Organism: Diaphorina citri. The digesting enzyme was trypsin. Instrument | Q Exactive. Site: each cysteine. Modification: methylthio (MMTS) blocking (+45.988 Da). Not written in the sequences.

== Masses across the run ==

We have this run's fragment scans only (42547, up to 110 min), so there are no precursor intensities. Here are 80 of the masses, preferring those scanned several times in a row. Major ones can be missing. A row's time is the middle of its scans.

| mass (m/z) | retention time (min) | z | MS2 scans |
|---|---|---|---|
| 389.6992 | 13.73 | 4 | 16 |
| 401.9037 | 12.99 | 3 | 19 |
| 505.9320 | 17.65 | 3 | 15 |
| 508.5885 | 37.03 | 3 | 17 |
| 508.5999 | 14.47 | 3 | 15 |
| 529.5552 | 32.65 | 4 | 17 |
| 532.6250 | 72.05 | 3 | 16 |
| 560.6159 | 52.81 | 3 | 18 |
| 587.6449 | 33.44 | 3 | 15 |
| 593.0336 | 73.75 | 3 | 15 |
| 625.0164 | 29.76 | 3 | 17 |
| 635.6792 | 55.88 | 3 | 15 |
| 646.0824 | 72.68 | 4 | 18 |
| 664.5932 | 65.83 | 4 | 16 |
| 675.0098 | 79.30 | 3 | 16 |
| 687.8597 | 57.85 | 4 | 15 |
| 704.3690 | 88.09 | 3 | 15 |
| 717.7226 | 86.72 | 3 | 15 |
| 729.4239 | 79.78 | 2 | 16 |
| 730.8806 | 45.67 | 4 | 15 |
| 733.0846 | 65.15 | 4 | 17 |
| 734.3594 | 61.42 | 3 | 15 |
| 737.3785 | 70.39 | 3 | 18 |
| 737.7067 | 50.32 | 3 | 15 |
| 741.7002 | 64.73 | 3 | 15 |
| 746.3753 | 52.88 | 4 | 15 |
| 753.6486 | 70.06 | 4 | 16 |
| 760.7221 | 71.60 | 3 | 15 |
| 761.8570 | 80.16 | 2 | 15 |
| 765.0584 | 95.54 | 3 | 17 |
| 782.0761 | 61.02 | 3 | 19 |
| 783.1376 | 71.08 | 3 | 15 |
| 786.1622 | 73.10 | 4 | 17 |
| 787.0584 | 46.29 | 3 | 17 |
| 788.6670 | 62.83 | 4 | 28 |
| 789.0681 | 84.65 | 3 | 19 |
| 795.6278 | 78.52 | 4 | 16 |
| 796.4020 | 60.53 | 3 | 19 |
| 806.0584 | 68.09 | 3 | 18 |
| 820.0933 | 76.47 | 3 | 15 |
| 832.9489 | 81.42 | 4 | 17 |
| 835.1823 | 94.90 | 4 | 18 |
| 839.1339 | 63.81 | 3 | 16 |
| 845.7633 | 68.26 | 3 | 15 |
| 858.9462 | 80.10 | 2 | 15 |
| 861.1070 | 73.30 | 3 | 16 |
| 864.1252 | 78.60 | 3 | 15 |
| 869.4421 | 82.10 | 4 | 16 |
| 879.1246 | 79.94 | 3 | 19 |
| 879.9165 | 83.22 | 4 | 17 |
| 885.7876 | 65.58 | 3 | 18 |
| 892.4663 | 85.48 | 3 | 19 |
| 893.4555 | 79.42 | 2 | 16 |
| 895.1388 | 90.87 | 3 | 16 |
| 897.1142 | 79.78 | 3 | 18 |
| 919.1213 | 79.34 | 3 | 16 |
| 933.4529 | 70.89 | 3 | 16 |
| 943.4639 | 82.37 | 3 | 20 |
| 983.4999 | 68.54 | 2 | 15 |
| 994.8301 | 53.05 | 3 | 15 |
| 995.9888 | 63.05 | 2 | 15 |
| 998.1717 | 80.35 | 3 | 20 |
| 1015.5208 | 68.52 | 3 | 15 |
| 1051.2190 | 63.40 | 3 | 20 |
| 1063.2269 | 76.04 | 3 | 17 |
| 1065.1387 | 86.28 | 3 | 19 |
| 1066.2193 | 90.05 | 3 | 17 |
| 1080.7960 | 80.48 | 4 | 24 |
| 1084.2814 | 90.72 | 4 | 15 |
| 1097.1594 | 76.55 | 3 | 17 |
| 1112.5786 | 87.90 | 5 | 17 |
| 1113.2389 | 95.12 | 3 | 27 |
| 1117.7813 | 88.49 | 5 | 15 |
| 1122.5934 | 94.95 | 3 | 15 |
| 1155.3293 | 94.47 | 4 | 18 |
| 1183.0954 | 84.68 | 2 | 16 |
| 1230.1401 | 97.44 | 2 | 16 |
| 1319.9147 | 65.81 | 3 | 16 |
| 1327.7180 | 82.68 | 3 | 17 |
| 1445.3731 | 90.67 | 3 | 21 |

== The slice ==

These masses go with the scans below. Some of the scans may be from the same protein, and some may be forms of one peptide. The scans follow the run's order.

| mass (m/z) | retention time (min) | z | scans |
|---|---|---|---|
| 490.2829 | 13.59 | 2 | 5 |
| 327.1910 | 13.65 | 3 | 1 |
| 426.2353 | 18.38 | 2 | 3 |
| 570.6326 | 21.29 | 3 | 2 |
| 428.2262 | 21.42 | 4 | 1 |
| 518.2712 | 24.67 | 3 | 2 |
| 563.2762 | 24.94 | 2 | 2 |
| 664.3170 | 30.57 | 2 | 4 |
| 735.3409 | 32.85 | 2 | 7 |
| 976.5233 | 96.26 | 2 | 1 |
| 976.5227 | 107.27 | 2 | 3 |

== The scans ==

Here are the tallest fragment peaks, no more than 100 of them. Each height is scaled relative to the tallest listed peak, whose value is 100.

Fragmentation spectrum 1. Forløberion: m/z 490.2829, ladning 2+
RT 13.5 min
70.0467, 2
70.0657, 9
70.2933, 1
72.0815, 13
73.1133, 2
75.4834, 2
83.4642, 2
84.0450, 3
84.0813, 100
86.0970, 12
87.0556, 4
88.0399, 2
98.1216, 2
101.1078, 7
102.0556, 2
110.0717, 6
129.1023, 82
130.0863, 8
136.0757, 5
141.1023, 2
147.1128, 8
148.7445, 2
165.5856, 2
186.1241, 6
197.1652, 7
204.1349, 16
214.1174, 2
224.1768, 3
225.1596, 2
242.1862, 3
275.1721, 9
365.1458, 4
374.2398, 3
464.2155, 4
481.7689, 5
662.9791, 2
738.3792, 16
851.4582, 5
Possible peptides:
  KLSYNVAGK - confident, 99%
Protein: LOW QUALITY PROTEIN: apolipophorins-like (LOC103505251, A0A3Q0IJI9)
Peak assignments:
| m/z | ion |
|---|---|
| 147.1128 | y1 |
| 204.1349 | y2 |
| 275.1721 | y3 |
| 374.2398 | y4 |
| 738.3792 | y7 |
| 851.4582 | y8 |
| 242.1862 | b2 |
| 129.1023 | y1-H2O |
| 130.0863 | y1-NH3 |
| 186.1241 | y2-H2O |
| 224.1768 | b2-H2O |
| 225.1596 | b2-NH3 |
| 101.1078 | a1 |
| 481.7689 | parent-NH3^2+ |
| 365.1458 | internal SYN |
| 464.2155 | internal SYNV |
| 72.0815 | immonium V |
| 84.0813 | immonium K-NH3 |
| 86.0970 | immonium L/I |
| 87.0556 | immonium N |
| 136.0757 | immonium Y |

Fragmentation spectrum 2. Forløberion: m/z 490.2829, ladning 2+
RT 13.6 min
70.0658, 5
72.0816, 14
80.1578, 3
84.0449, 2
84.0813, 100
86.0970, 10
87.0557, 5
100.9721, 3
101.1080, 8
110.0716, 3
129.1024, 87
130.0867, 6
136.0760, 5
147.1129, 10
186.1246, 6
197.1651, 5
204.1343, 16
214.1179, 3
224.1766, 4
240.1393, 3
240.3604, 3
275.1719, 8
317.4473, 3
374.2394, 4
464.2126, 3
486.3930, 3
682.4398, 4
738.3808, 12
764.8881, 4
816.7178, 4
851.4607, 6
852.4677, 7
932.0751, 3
The same precursor as scan 1 and at about the same time. Recurring here: scan 1's y1, y2, y3, y4, y7 and y8.
Possible peptides:
  KLSYNVAGK - confident, 99%
Protein: LOW QUALITY PROTEIN: apolipophorins-like (LOC103505251, A0A3Q0IJI9)
Peak assignments:
| m/z | ion |
|---|---|
| 147.1129 | y1 |
| 204.1343 | y2 |
| 275.1719 | y3 |
| 374.2394 | y4 |
| 738.3808 | y7 |
| 851.4607 | y8 |
| 129.1024 | y1-H2O |
| 130.0867 | y1-NH3 |
| 186.1246 | y2-H2O |
| 224.1766 | b2-H2O |
| 101.1080 | a1 |
| 464.2126 | internal SYNV |
| 72.0816 | immonium V |
| 84.0813 | immonium K-NH3 |
| 86.0970 | immonium L/I |
| 87.0557 | immonium N |
| 136.0760 | immonium Y |

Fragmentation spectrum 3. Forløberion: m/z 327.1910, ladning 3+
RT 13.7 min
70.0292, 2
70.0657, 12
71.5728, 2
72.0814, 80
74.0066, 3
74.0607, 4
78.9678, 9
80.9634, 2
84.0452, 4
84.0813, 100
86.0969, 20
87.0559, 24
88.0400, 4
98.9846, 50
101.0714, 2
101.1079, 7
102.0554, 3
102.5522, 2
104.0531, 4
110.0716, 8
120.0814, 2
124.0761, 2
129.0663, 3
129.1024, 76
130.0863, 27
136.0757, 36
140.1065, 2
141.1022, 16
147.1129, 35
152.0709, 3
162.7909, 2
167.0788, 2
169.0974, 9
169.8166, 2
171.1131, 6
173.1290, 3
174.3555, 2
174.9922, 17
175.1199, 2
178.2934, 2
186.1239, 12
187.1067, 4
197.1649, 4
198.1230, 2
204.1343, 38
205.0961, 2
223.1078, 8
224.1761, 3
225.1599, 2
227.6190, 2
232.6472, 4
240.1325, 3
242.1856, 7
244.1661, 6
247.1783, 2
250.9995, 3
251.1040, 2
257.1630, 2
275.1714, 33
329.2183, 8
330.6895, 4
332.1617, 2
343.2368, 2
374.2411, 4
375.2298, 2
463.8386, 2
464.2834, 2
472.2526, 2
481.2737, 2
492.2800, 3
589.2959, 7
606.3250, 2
The same neutral mass as scan 1, at another charge and at about the same time. The peaks in common include scan 1's b2, y1, y2, y3 and y4.
Possible peptides:
  KLSYNVAGK - confident, 99%
Protein: LOW QUALITY PROTEIN: apolipophorins-like (LOC103505251, A0A3Q0IJI9)
Peak assignments:
| m/z | ion |
|---|---|
| 147.1129 | y1 |
| 74.0607 | y1^2+ |
| 204.1343 | y2 |
| 275.1714 | y3 |
| 374.2411 | y4 |
| 242.1856 | b2 |
| 329.2183 | b3 |
| 492.2800 | b4 |
| 606.3250 | b5 |
| 129.1024 | y1-H2O |
| 130.0863 | y1-NH3 |
| 186.1239 | y2-H2O |
| 187.1067 | y2-NH3 |
| 257.1630 | y3-H2O |
| 224.1761 | b2-H2O |
| 225.1599 | b2-NH3 |
| 589.2959 | b5-NH3 |
| 101.1079 | a1 |
| 464.2834 | a4 |
| 101.0714 | internal AG-CO |
| 129.0663 | internal AG |
| 171.1131 | internal VA |
| 223.1078 | internal SY-CO |
| 251.1040 | internal SY |
| 72.0814 | immonium V |
| 84.0813 | immonium K-NH3 |
| 86.0969 | immonium L/I |
| 87.0559 | immonium N |
| 136.0757 | immonium Y |

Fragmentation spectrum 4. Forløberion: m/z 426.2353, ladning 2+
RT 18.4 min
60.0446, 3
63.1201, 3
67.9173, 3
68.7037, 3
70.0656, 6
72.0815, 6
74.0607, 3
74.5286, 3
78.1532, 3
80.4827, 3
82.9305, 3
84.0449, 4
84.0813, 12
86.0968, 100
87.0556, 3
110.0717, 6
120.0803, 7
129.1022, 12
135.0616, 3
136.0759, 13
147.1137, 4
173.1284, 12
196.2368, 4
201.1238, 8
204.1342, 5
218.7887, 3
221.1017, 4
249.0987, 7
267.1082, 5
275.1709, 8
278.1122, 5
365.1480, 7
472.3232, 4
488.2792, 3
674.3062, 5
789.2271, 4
Compared with scan 3, the neutral mass is about 128.10 Da lighter. Shared peaks include scan 3's y1, y2 and y3. Moved by the same mass: that scan's b3 to 201.1238 (b2 here).
Possible peptides:
  LSYNVAGK - confident, 98%
Protein: LOW QUALITY PROTEIN: apolipophorins-like (LOC103505251, A0A3Q0IJI9)
Peak assignments:
| m/z | ion |
|---|---|
| 147.1137 | y1 |
| 204.1342 | y2 |
| 275.1709 | y3 |
| 488.2792 | y5 |
| 201.1238 | b2 |
| 129.1022 | y1-H2O |
| 173.1284 | a2 |
| 278.1122 | internal YN |
| 365.1480 | internal SYN |
| 60.0446 | immonium S |
| 72.0815 | immonium V |
| 84.0813 | immonium K-NH3 |
| 86.0968 | immonium L/I |
| 87.0556 | immonium N |
| 136.0759 | immonium Y |

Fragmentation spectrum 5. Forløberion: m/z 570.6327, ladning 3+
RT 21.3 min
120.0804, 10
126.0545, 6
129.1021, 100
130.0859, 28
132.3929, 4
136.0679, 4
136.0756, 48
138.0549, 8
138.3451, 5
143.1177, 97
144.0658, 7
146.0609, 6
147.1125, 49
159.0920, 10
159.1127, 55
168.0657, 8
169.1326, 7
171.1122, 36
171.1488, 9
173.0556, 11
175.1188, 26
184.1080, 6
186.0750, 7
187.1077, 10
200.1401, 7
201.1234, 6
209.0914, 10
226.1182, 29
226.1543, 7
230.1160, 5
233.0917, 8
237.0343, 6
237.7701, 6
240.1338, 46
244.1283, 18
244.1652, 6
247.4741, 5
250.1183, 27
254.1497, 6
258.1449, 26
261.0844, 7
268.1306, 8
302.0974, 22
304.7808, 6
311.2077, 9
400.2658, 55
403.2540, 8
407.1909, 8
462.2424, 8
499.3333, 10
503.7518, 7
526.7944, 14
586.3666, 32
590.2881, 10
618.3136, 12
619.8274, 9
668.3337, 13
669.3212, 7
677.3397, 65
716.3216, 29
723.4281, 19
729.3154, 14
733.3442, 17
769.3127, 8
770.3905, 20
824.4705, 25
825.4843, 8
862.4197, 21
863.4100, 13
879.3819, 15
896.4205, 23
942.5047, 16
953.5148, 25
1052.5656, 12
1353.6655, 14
Possible peptides:
  GISVN[+0.9840]GEVETHSVPKR - fairly confident, 90%
Protein: LOW QUALITY PROTEIN: apolipophorins-like (LOC103505251, A0A3Q0IJI9)
Peak assignments:
| m/z | ion |
|---|---|
| 175.1188 | y1 |
| 400.2658 | y3 |
| 499.3333 | y4 |
| 586.3666 | y5 |
| 723.4281 | y6 |
| 824.4705 | y7 |
| 953.5148 | y8 |
| 526.7944 | y9^2+ |
| 619.8274 | y11^2+ |
| 1353.6655 | y12 |
| 677.3397 | y12^2+ |
| 770.3905 | y14^2+ |
| 171.1122 | b2 |
| 258.1449 | b3 |
| 668.3337 | y12-H2O^2+ |
| 240.1338 | b3-H2O |
| 143.1177 | a2 |
| 302.0974 | internal N[+0.9840]GE |

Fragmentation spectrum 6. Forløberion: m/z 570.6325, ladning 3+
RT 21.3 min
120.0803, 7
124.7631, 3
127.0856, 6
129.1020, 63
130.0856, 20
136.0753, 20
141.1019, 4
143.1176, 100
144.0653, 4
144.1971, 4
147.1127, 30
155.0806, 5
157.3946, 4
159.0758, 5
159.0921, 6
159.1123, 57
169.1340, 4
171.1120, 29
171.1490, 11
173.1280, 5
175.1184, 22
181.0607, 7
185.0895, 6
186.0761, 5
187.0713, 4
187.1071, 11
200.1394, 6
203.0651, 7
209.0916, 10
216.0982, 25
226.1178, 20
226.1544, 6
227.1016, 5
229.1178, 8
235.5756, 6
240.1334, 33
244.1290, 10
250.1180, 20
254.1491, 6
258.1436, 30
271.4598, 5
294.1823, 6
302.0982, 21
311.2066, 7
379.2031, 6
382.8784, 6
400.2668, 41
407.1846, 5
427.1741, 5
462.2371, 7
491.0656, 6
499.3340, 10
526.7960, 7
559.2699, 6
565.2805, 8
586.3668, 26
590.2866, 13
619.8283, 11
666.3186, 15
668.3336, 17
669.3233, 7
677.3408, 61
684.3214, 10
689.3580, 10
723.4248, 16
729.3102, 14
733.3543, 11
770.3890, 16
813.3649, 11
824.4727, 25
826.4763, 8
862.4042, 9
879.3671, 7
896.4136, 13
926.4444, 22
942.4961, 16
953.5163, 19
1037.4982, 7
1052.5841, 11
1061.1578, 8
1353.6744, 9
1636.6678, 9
Same precursor as scan 5 and at about the same time. Recurring here: scan 5's y6, y7, y8, y9^2+, y11^2+, y12, y12^2+ and y14^2+.
Possible peptides:
  GISVN[+0.9840]GEVETHSVPKR - fairly confident, 90%
Protein: LOW QUALITY PROTEIN: apolipophorins-like (LOC103505251, A0A3Q0IJI9)
Peak assignments:
| m/z | ion |
|---|---|
| 175.1184 | y1 |
| 400.2668 | y3 |
| 499.3340 | y4 |
| 586.3668 | y5 |
| 723.4248 | y6 |
| 824.4727 | y7 |
| 953.5163 | y8 |
| 1052.5841 | y9 |
| 526.7960 | y9^2+ |
| 619.8283 | y11^2+ |
| 1353.6744 | y12 |
| 677.3408 | y12^2+ |
| 770.3890 | y14^2+ |
| 171.1120 | b2 |
| 258.1436 | b3 |
| 668.3336 | y12-H2O^2+ |
| 240.1334 | b3-H2O |
| 143.1176 | a2 |
| 159.0758 | internal GE-CO |
| 159.1123 | internal SV-CO |
| 187.0713 | internal GE |
| 187.1071 | internal SV |
| 226.1544 | internal PK |
| 229.1178 | internal EV |
| 302.0982 | internal N[+0.9840]GE |

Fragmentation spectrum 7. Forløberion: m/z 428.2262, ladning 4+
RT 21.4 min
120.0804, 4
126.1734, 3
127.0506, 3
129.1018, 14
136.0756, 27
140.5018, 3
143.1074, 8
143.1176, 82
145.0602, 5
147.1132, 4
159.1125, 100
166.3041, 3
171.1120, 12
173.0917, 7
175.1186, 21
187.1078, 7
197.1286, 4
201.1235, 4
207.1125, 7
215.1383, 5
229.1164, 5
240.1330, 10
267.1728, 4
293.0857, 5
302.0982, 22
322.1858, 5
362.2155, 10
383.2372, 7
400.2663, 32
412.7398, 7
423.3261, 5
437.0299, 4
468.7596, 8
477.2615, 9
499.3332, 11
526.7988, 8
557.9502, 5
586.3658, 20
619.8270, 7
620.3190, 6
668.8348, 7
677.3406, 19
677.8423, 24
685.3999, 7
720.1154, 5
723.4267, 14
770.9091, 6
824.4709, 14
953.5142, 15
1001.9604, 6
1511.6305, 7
Same neutral mass as scan 6, at another charge and at about the same time. Recurring here: scan 6's y4, y5, y6, y7, y8, y9^2+, y11^2+ and y12^2+.
Possible peptides:
  GISVN[+0.9840]GEVETHSVPKR - fairly confident, 90%
Protein: LOW QUALITY PROTEIN: apolipophorins-like (LOC103505251, A0A3Q0IJI9)
Peak assignments:
| m/z | ion |
|---|---|
| 175.1186 | y1 |
| 400.2663 | y3 |
| 499.3332 | y4 |
| 586.3658 | y5 |
| 723.4267 | y6 |
| 362.2155 | y6^2+ |
| 824.4709 | y7 |
| 412.7398 | y7^2+ |
| 953.5142 | y8 |
| 477.2615 | y8^2+ |
| 526.7988 | y9^2+ |
| 619.8270 | y11^2+ |
| 677.3406 | y12^2+ |
| 171.1120 | b2 |
| 383.2372 | y3-NH3 |
| 240.1330 | b3-H2O |
| 143.1176 | a2 |
| 159.1125 | internal SV-CO |
| 187.1078 | internal SV |
| 197.1286 | internal VP |
| 201.1235 | internal IS |
| 229.1164 | internal EV |
| 302.0982 | internal N[+0.9840]GE |
| 677.8423 | y12^2+ isotope |

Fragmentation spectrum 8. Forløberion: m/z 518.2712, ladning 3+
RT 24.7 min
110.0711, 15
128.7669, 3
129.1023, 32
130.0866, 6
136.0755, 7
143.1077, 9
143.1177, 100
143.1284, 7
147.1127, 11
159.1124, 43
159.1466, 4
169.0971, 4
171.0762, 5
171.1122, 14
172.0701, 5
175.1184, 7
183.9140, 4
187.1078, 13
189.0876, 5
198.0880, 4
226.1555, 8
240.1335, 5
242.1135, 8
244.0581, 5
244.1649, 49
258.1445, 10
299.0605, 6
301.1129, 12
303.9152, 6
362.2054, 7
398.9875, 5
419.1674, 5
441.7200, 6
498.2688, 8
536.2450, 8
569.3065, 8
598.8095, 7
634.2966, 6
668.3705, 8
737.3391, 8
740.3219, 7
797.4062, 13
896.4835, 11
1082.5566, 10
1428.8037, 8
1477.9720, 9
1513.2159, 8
Possible peptides:
  GISVNGEVETHSVPK - confident, 99%
Protein: LOW QUALITY PROTEIN: apolipophorins-like (LOC103505251, A0A3Q0IJI9)
Peak assignments:
| m/z | ion |
|---|---|
| 147.1127 | y1 |
| 244.1649 | y2 |
| 668.3705 | y6 |
| 797.4062 | y7 |
| 896.4835 | y8 |
| 1082.5566 | y10 |
| 171.1122 | b2 |
| 258.1445 | b3 |
| 129.1023 | y1-H2O |
| 130.0866 | y1-NH3 |
| 226.1555 | y2-H2O |
| 240.1335 | b3-H2O |
| 143.1177 | a2 |
| 159.1124 | internal SV-CO |
| 169.0971 | internal SV-H2O |
| 172.0701 | internal NG |
| 187.1078 | internal SV |
| 301.1129 | internal NGE |
| 110.0711 | immonium H |

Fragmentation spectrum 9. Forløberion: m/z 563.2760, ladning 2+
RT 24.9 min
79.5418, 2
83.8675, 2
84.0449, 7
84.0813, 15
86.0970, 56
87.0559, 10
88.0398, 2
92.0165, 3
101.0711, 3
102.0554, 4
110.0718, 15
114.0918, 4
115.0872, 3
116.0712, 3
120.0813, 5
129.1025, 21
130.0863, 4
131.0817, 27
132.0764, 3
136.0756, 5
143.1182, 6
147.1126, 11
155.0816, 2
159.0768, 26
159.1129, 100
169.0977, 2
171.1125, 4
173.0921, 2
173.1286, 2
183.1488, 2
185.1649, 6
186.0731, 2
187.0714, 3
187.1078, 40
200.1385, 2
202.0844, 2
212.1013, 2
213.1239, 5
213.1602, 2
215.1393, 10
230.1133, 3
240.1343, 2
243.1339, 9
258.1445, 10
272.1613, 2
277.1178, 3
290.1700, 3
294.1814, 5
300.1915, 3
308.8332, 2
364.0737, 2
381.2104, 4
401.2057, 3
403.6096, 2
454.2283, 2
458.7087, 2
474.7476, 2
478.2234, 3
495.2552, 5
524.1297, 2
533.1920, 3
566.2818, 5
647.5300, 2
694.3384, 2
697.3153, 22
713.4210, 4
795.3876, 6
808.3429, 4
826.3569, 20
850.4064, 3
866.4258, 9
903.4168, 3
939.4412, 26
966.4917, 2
Possible peptides:
  SVLESDNSFK - confident, 99%
Protein: LOW QUALITY PROTEIN: apolipophorins-like (LOC103505251, A0A3Q0IJI9)
Peak assignments:
| m/z | ion |
|---|---|
| 147.1126 | y1 |
| 294.1814 | y2 |
| 381.2104 | y3 |
| 495.2552 | y4 |
| 697.3153 | y6 |
| 826.3569 | y7 |
| 939.4412 | y8 |
| 187.1078 | b2 |
| 300.1915 | b3 |
| 129.1025 | y1-H2O |
| 130.0863 | y1-NH3 |
| 808.3429 | y7-H2O |
| 169.0977 | b2-H2O |
| 159.1129 | a2 |
| 185.1649 | internal VL-CO |
| 213.1602 | internal VL |
| 215.1393 | internal LE-CO |
| 243.1339 | internal LE |
| 84.0449 | immonium E-H2O |
| 84.0813 | immonium K-NH3 |
| 86.0970 | immonium L/I |
| 87.0559 | immonium N |
| 88.0398 | immonium D |
| 102.0554 | immonium E |
| 120.0813 | immonium F |

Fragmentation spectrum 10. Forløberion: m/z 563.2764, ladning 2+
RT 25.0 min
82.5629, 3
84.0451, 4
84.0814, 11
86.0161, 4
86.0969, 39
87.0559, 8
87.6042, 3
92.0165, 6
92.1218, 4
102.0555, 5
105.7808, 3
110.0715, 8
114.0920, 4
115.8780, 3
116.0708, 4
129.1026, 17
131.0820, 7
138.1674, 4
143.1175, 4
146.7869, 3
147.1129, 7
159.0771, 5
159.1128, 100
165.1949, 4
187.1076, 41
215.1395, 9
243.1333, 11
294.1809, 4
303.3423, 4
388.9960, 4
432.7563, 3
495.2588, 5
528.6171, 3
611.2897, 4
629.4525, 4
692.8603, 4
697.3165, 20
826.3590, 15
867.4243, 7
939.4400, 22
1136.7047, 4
The same precursor as scan 9 and at about the same time. Recurring here: scan 9's b2, y1, y2, y4, y6, y7 and y8.
Possible peptides:
  SVLESDNSFK - confident, 99%
Protein: LOW QUALITY PROTEIN: apolipophorins-like (LOC103505251, A0A3Q0IJI9)
Peak assignments:
| m/z | ion |
|---|---|
| 147.1129 | y1 |
| 294.1809 | y2 |
| 495.2588 | y4 |
| 697.3165 | y6 |
| 826.3590 | y7 |
| 939.4400 | y8 |
| 187.1076 | b2 |
| 129.1026 | y1-H2O |
| 159.1128 | a2 |
| 215.1395 | internal LE-CO |
| 243.1333 | internal LE |
| 84.0451 | immonium E-H2O |
| 84.0814 | immonium K-NH3 |
| 86.0969 | immonium L/I |
| 87.0559 | immonium N |
| 102.0555 | immonium E |

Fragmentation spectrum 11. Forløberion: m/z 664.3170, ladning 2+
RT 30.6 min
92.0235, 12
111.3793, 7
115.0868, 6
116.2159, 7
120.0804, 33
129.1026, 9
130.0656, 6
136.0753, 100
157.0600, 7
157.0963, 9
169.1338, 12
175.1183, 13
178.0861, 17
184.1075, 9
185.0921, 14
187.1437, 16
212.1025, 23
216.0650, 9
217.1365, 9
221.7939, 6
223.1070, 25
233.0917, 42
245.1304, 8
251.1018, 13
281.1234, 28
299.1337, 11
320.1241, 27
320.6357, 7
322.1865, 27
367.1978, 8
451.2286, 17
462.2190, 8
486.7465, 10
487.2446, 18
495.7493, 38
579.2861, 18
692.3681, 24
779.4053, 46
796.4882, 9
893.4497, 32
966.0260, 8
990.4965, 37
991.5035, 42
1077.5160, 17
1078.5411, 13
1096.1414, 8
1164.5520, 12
Possible peptides:
  YSSPNSIQEFR - confident, 99%
Protein: LOW QUALITY PROTEIN: apolipophorins-like (LOC103505251, A0A3Q0IJI9)
Peak assignments:
| m/z | ion |
|---|---|
| 175.1183 | y1 |
| 322.1865 | y2 |
| 451.2286 | y3 |
| 579.2861 | y4 |
| 692.3681 | y5 |
| 779.4053 | y6 |
| 893.4497 | y7 |
| 990.4965 | y8 |
| 495.7493 | y8^2+ |
| 1077.5160 | y9 |
| 1164.5520 | y10 |
| 251.1018 | b2 |
| 486.7465 | y8-H2O^2+ |
| 487.2446 | y8-NH3^2+ |
| 233.0917 | b2-H2O |
| 320.1241 | b3-H2O |
| 223.1070 | a2 |
| 157.0963 | internal SP-CO |
| 184.1075 | internal PN-CO |
| 185.0921 | internal SP |
| 212.1025 | internal PN |
| 281.1234 | internal SPN-H2O |
| 299.1337 | internal SPN |
| 120.0804 | immonium F |
| 136.0753 | immonium Y |
| 991.5035 | y8 isotope |

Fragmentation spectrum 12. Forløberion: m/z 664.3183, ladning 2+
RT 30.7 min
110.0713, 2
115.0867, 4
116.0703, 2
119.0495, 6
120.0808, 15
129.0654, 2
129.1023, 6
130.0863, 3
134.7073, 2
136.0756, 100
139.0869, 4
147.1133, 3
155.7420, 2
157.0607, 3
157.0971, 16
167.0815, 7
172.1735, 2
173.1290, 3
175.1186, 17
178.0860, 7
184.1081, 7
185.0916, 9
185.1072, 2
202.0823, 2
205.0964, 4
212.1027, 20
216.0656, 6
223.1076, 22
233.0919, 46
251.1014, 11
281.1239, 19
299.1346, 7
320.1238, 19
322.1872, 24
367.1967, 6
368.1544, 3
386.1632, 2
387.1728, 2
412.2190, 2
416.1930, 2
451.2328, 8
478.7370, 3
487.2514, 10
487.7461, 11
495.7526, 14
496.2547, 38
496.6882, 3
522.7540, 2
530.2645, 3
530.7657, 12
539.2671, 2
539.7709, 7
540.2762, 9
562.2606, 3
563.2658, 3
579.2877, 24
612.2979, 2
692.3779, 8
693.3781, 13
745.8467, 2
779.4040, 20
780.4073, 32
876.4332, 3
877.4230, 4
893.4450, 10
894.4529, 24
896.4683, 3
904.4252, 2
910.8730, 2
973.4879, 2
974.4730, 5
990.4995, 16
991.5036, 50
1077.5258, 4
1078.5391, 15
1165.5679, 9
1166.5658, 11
Same precursor as scan 11 and at about the same time. Recurring here: that scan's y3, y4, y5, y6, y7, y8, y8^2+ and y9.
Possible peptides:
  YSSPNSIQEFR - confident, 99%
Protein: LOW QUALITY PROTEIN: apolipophorins-like (LOC103505251, A0A3Q0IJI9)
Peak assignments:
| m/z | ion |
|---|---|
| 175.1186 | y1 |
| 322.1872 | y2 |
| 451.2328 | y3 |
| 579.2877 | y4 |
| 692.3779 | y5 |
| 779.4040 | y6 |
| 893.4450 | y7 |
| 990.4995 | y8 |
| 495.7526 | y8^2+ |
| 1077.5258 | y9 |
| 539.2671 | y9^2+ |
| 251.1014 | b2 |
| 562.2606 | y4-NH3 |
| 530.2645 | y9-H2O^2+ |
| 233.0919 | b2-H2O |
| 320.1238 | b3-H2O |
| 223.1076 | a2 |
| 157.0971 | internal SP-CO |
| 167.0815 | internal SP-H2O |
| 184.1081 | internal PN-CO |
| 185.0916 | internal SP |
| 202.0823 | internal NS |
| 212.1027 | internal PN |
| 281.1239 | internal SPN-H2O |
| 299.1346 | internal SPN |
| 386.1632 | internal SSPN |
| 412.2190 | internal PNSI |
| 540.2762 | internal PNSIQ |
| 120.0808 | immonium F |
| 136.0756 | immonium Y |

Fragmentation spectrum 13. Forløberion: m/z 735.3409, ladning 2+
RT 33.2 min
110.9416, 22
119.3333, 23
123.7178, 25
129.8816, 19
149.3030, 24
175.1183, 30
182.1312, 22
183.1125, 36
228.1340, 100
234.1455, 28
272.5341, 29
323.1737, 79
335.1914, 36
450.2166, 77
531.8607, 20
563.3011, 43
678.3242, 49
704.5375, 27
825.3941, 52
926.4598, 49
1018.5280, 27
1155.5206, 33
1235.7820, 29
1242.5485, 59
Possible peptides:
  LNSDNTFDIDTSK - confident, 99%
Protein: LOW QUALITY PROTEIN: apolipophorins-like (LOC103505251, A0A3Q0IJI9)
Peak assignments:
| m/z | ion |
|---|---|
| 234.1455 | y2 |
| 335.1914 | y3 |
| 450.2166 | y4 |
| 563.3011 | y5 |
| 678.3242 | y6 |
| 825.3941 | y7 |
| 926.4598 | y8 |
| 1155.5206 | y10 |
| 1242.5485 | y11 |
| 228.1340 | b2 |

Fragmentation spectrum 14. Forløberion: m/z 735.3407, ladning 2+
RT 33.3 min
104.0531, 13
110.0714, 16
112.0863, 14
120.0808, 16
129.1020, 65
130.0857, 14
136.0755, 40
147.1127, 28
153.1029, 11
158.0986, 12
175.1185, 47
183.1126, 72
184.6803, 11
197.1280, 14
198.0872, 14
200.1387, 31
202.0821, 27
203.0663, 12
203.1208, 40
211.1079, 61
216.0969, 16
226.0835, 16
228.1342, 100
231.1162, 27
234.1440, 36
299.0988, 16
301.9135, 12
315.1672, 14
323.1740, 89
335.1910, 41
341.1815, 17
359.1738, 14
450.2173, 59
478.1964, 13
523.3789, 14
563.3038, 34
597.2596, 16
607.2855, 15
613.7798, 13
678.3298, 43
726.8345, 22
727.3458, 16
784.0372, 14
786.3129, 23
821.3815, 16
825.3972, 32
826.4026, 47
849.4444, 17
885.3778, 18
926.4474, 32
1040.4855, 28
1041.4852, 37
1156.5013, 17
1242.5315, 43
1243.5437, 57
Same precursor as scan 13 and at about the same time. The peaks in common include that scan's y2, y3, y4, y5, y6, y7, y8 and y11.
Possible peptides:
  LNSDNTFDIDTSK - confident, 99%
Protein: LOW QUALITY PROTEIN: apolipophorins-like (LOC103505251, A0A3Q0IJI9)
Peak assignments:
| m/z | ion |
|---|---|
| 147.1127 | y1 |
| 234.1440 | y2 |
| 335.1910 | y3 |
| 450.2173 | y4 |
| 563.3038 | y5 |
| 678.3298 | y6 |
| 825.3972 | y7 |
| 926.4474 | y8 |
| 1040.4855 | y9 |
| 1242.5315 | y11 |
| 228.1342 | b2 |
| 315.1672 | b3 |
| 129.1020 | y1-H2O |
| 130.0857 | y1-NH3 |
| 211.1079 | b2-NH3 |
| 200.1387 | a2 |
| 726.8345 | parent-NH3^2+ |
| 198.0872 | internal NT-H2O |
| 202.0821 | internal NS |
| 203.0663 | internal SD |
| 216.0969 | internal NT |
| 478.1964 | internal DNTF |
| 120.0808 | immonium F |
| 1041.4852 | y9 isotope |
| 1243.5437 | y11 isotope |

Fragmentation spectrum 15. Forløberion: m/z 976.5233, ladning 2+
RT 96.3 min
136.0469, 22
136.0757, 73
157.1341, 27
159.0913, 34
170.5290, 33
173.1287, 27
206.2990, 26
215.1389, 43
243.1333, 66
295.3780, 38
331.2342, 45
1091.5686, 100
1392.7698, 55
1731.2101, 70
Possible peptides:
  LEFGLTSIGEGQFELALK - tentative, 60%
Protein: LOW QUALITY PROTEIN: apolipophorins-like (LOC103505251, A0A3Q0IJI9), if the peptide is right
Peak assignments:
| m/z | ion |
|---|---|
| 331.2342 | y3 |
| 1091.5686 | y10 |
| 243.1333 | b2 |
| 215.1389 | a2 |

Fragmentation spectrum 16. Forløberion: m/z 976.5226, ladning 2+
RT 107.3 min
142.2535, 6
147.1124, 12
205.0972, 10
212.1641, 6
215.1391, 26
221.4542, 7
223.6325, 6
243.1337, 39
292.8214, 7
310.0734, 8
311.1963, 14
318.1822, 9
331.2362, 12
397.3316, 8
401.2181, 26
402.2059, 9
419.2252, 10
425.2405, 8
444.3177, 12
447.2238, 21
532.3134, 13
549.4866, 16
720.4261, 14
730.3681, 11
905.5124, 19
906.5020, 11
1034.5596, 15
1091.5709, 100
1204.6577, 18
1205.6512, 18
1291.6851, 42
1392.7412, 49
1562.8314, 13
Possible peptides:
  LEFGLTSIGEGQFELALK - confident, 99%
Protein: LOW QUALITY PROTEIN: apolipophorins-like (LOC103505251, A0A3Q0IJI9)
Peak assignments:
| m/z | ion |
|---|---|
| 147.1124 | y1 |
| 331.2362 | y3 |
| 444.3177 | y4 |
| 720.4261 | y6 |
| 905.5124 | y8 |
| 1034.5596 | y9 |
| 1091.5709 | y10 |
| 1204.6577 | y11 |
| 1291.6851 | y12 |
| 1392.7412 | y13 |
| 1562.8314 | y15 |
| 243.1337 | b2 |
| 447.2238 | b4 |
| 730.3681 | b7-H2O |
| 215.1391 | a2 |
| 419.2252 | a4 |
| 205.0972 | internal FG |
| 318.1822 | internal FGL |
| 1205.6512 | y11 isotope |

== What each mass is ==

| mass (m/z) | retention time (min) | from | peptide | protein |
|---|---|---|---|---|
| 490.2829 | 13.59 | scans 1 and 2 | KLSYNVAGK | LOW QUALITY PROTEIN: apolipophorins-like (A0A3Q0IJI9) |
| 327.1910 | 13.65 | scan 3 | KLSYNVAGK | LOW QUALITY PROTEIN: apolipophorins-like (A0A3Q0IJI9) |
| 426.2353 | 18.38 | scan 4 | LSYNVAGK | LOW QUALITY PROTEIN: apolipophorins-like (A0A3Q0IJI9) |
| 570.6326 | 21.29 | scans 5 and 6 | GISVN[+0.9840]GEVETHSVPKR | LOW QUALITY PROTEIN: apolipophorins-like (A0A3Q0IJI9) |
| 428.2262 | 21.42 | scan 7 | GISVN[+0.9840]GEVETHSVPKR | LOW QUALITY PROTEIN: apolipophorins-like (A0A3Q0IJI9) |
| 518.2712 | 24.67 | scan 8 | GISVNGEVETHSVPK | LOW QUALITY PROTEIN: apolipophorins-like (A0A3Q0IJI9) |
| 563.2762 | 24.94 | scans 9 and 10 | SVLESDNSFK | LOW QUALITY PROTEIN: apolipophorins-like (A0A3Q0IJI9) |
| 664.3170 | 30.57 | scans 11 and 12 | YSSPNSIQEFR | LOW QUALITY PROTEIN: apolipophorins-like (A0A3Q0IJI9) |
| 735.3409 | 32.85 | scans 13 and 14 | LNSDNTFDIDTSK | LOW QUALITY PROTEIN: apolipophorins-like (A0A3Q0IJI9) |
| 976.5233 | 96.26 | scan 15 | LEFGLTSIGEGQFELALK (uncertain) | LOW QUALITY PROTEIN: apolipophorins-like (A0A3Q0IJI9), if the peptide is right |
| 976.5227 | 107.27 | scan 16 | LEFGLTSIGEGQFELALK | LOW QUALITY PROTEIN: apolipophorins-like (A0A3Q0IJI9) |

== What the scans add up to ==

- Scans 1, 2, 3, 4, 5, 6, 7, 8, 9, 10, 11, 12, 13, 14 and 16: 8 peptides of LOW QUALITY PROTEIN: apolipophorins-like (LOC103505251, A0A3Q0IJI9). These scans cover residues 1356-1373, 1376-1384, 1389-1422 and 1441-1456 of its 3116 residues. Scan 15 may belong here too.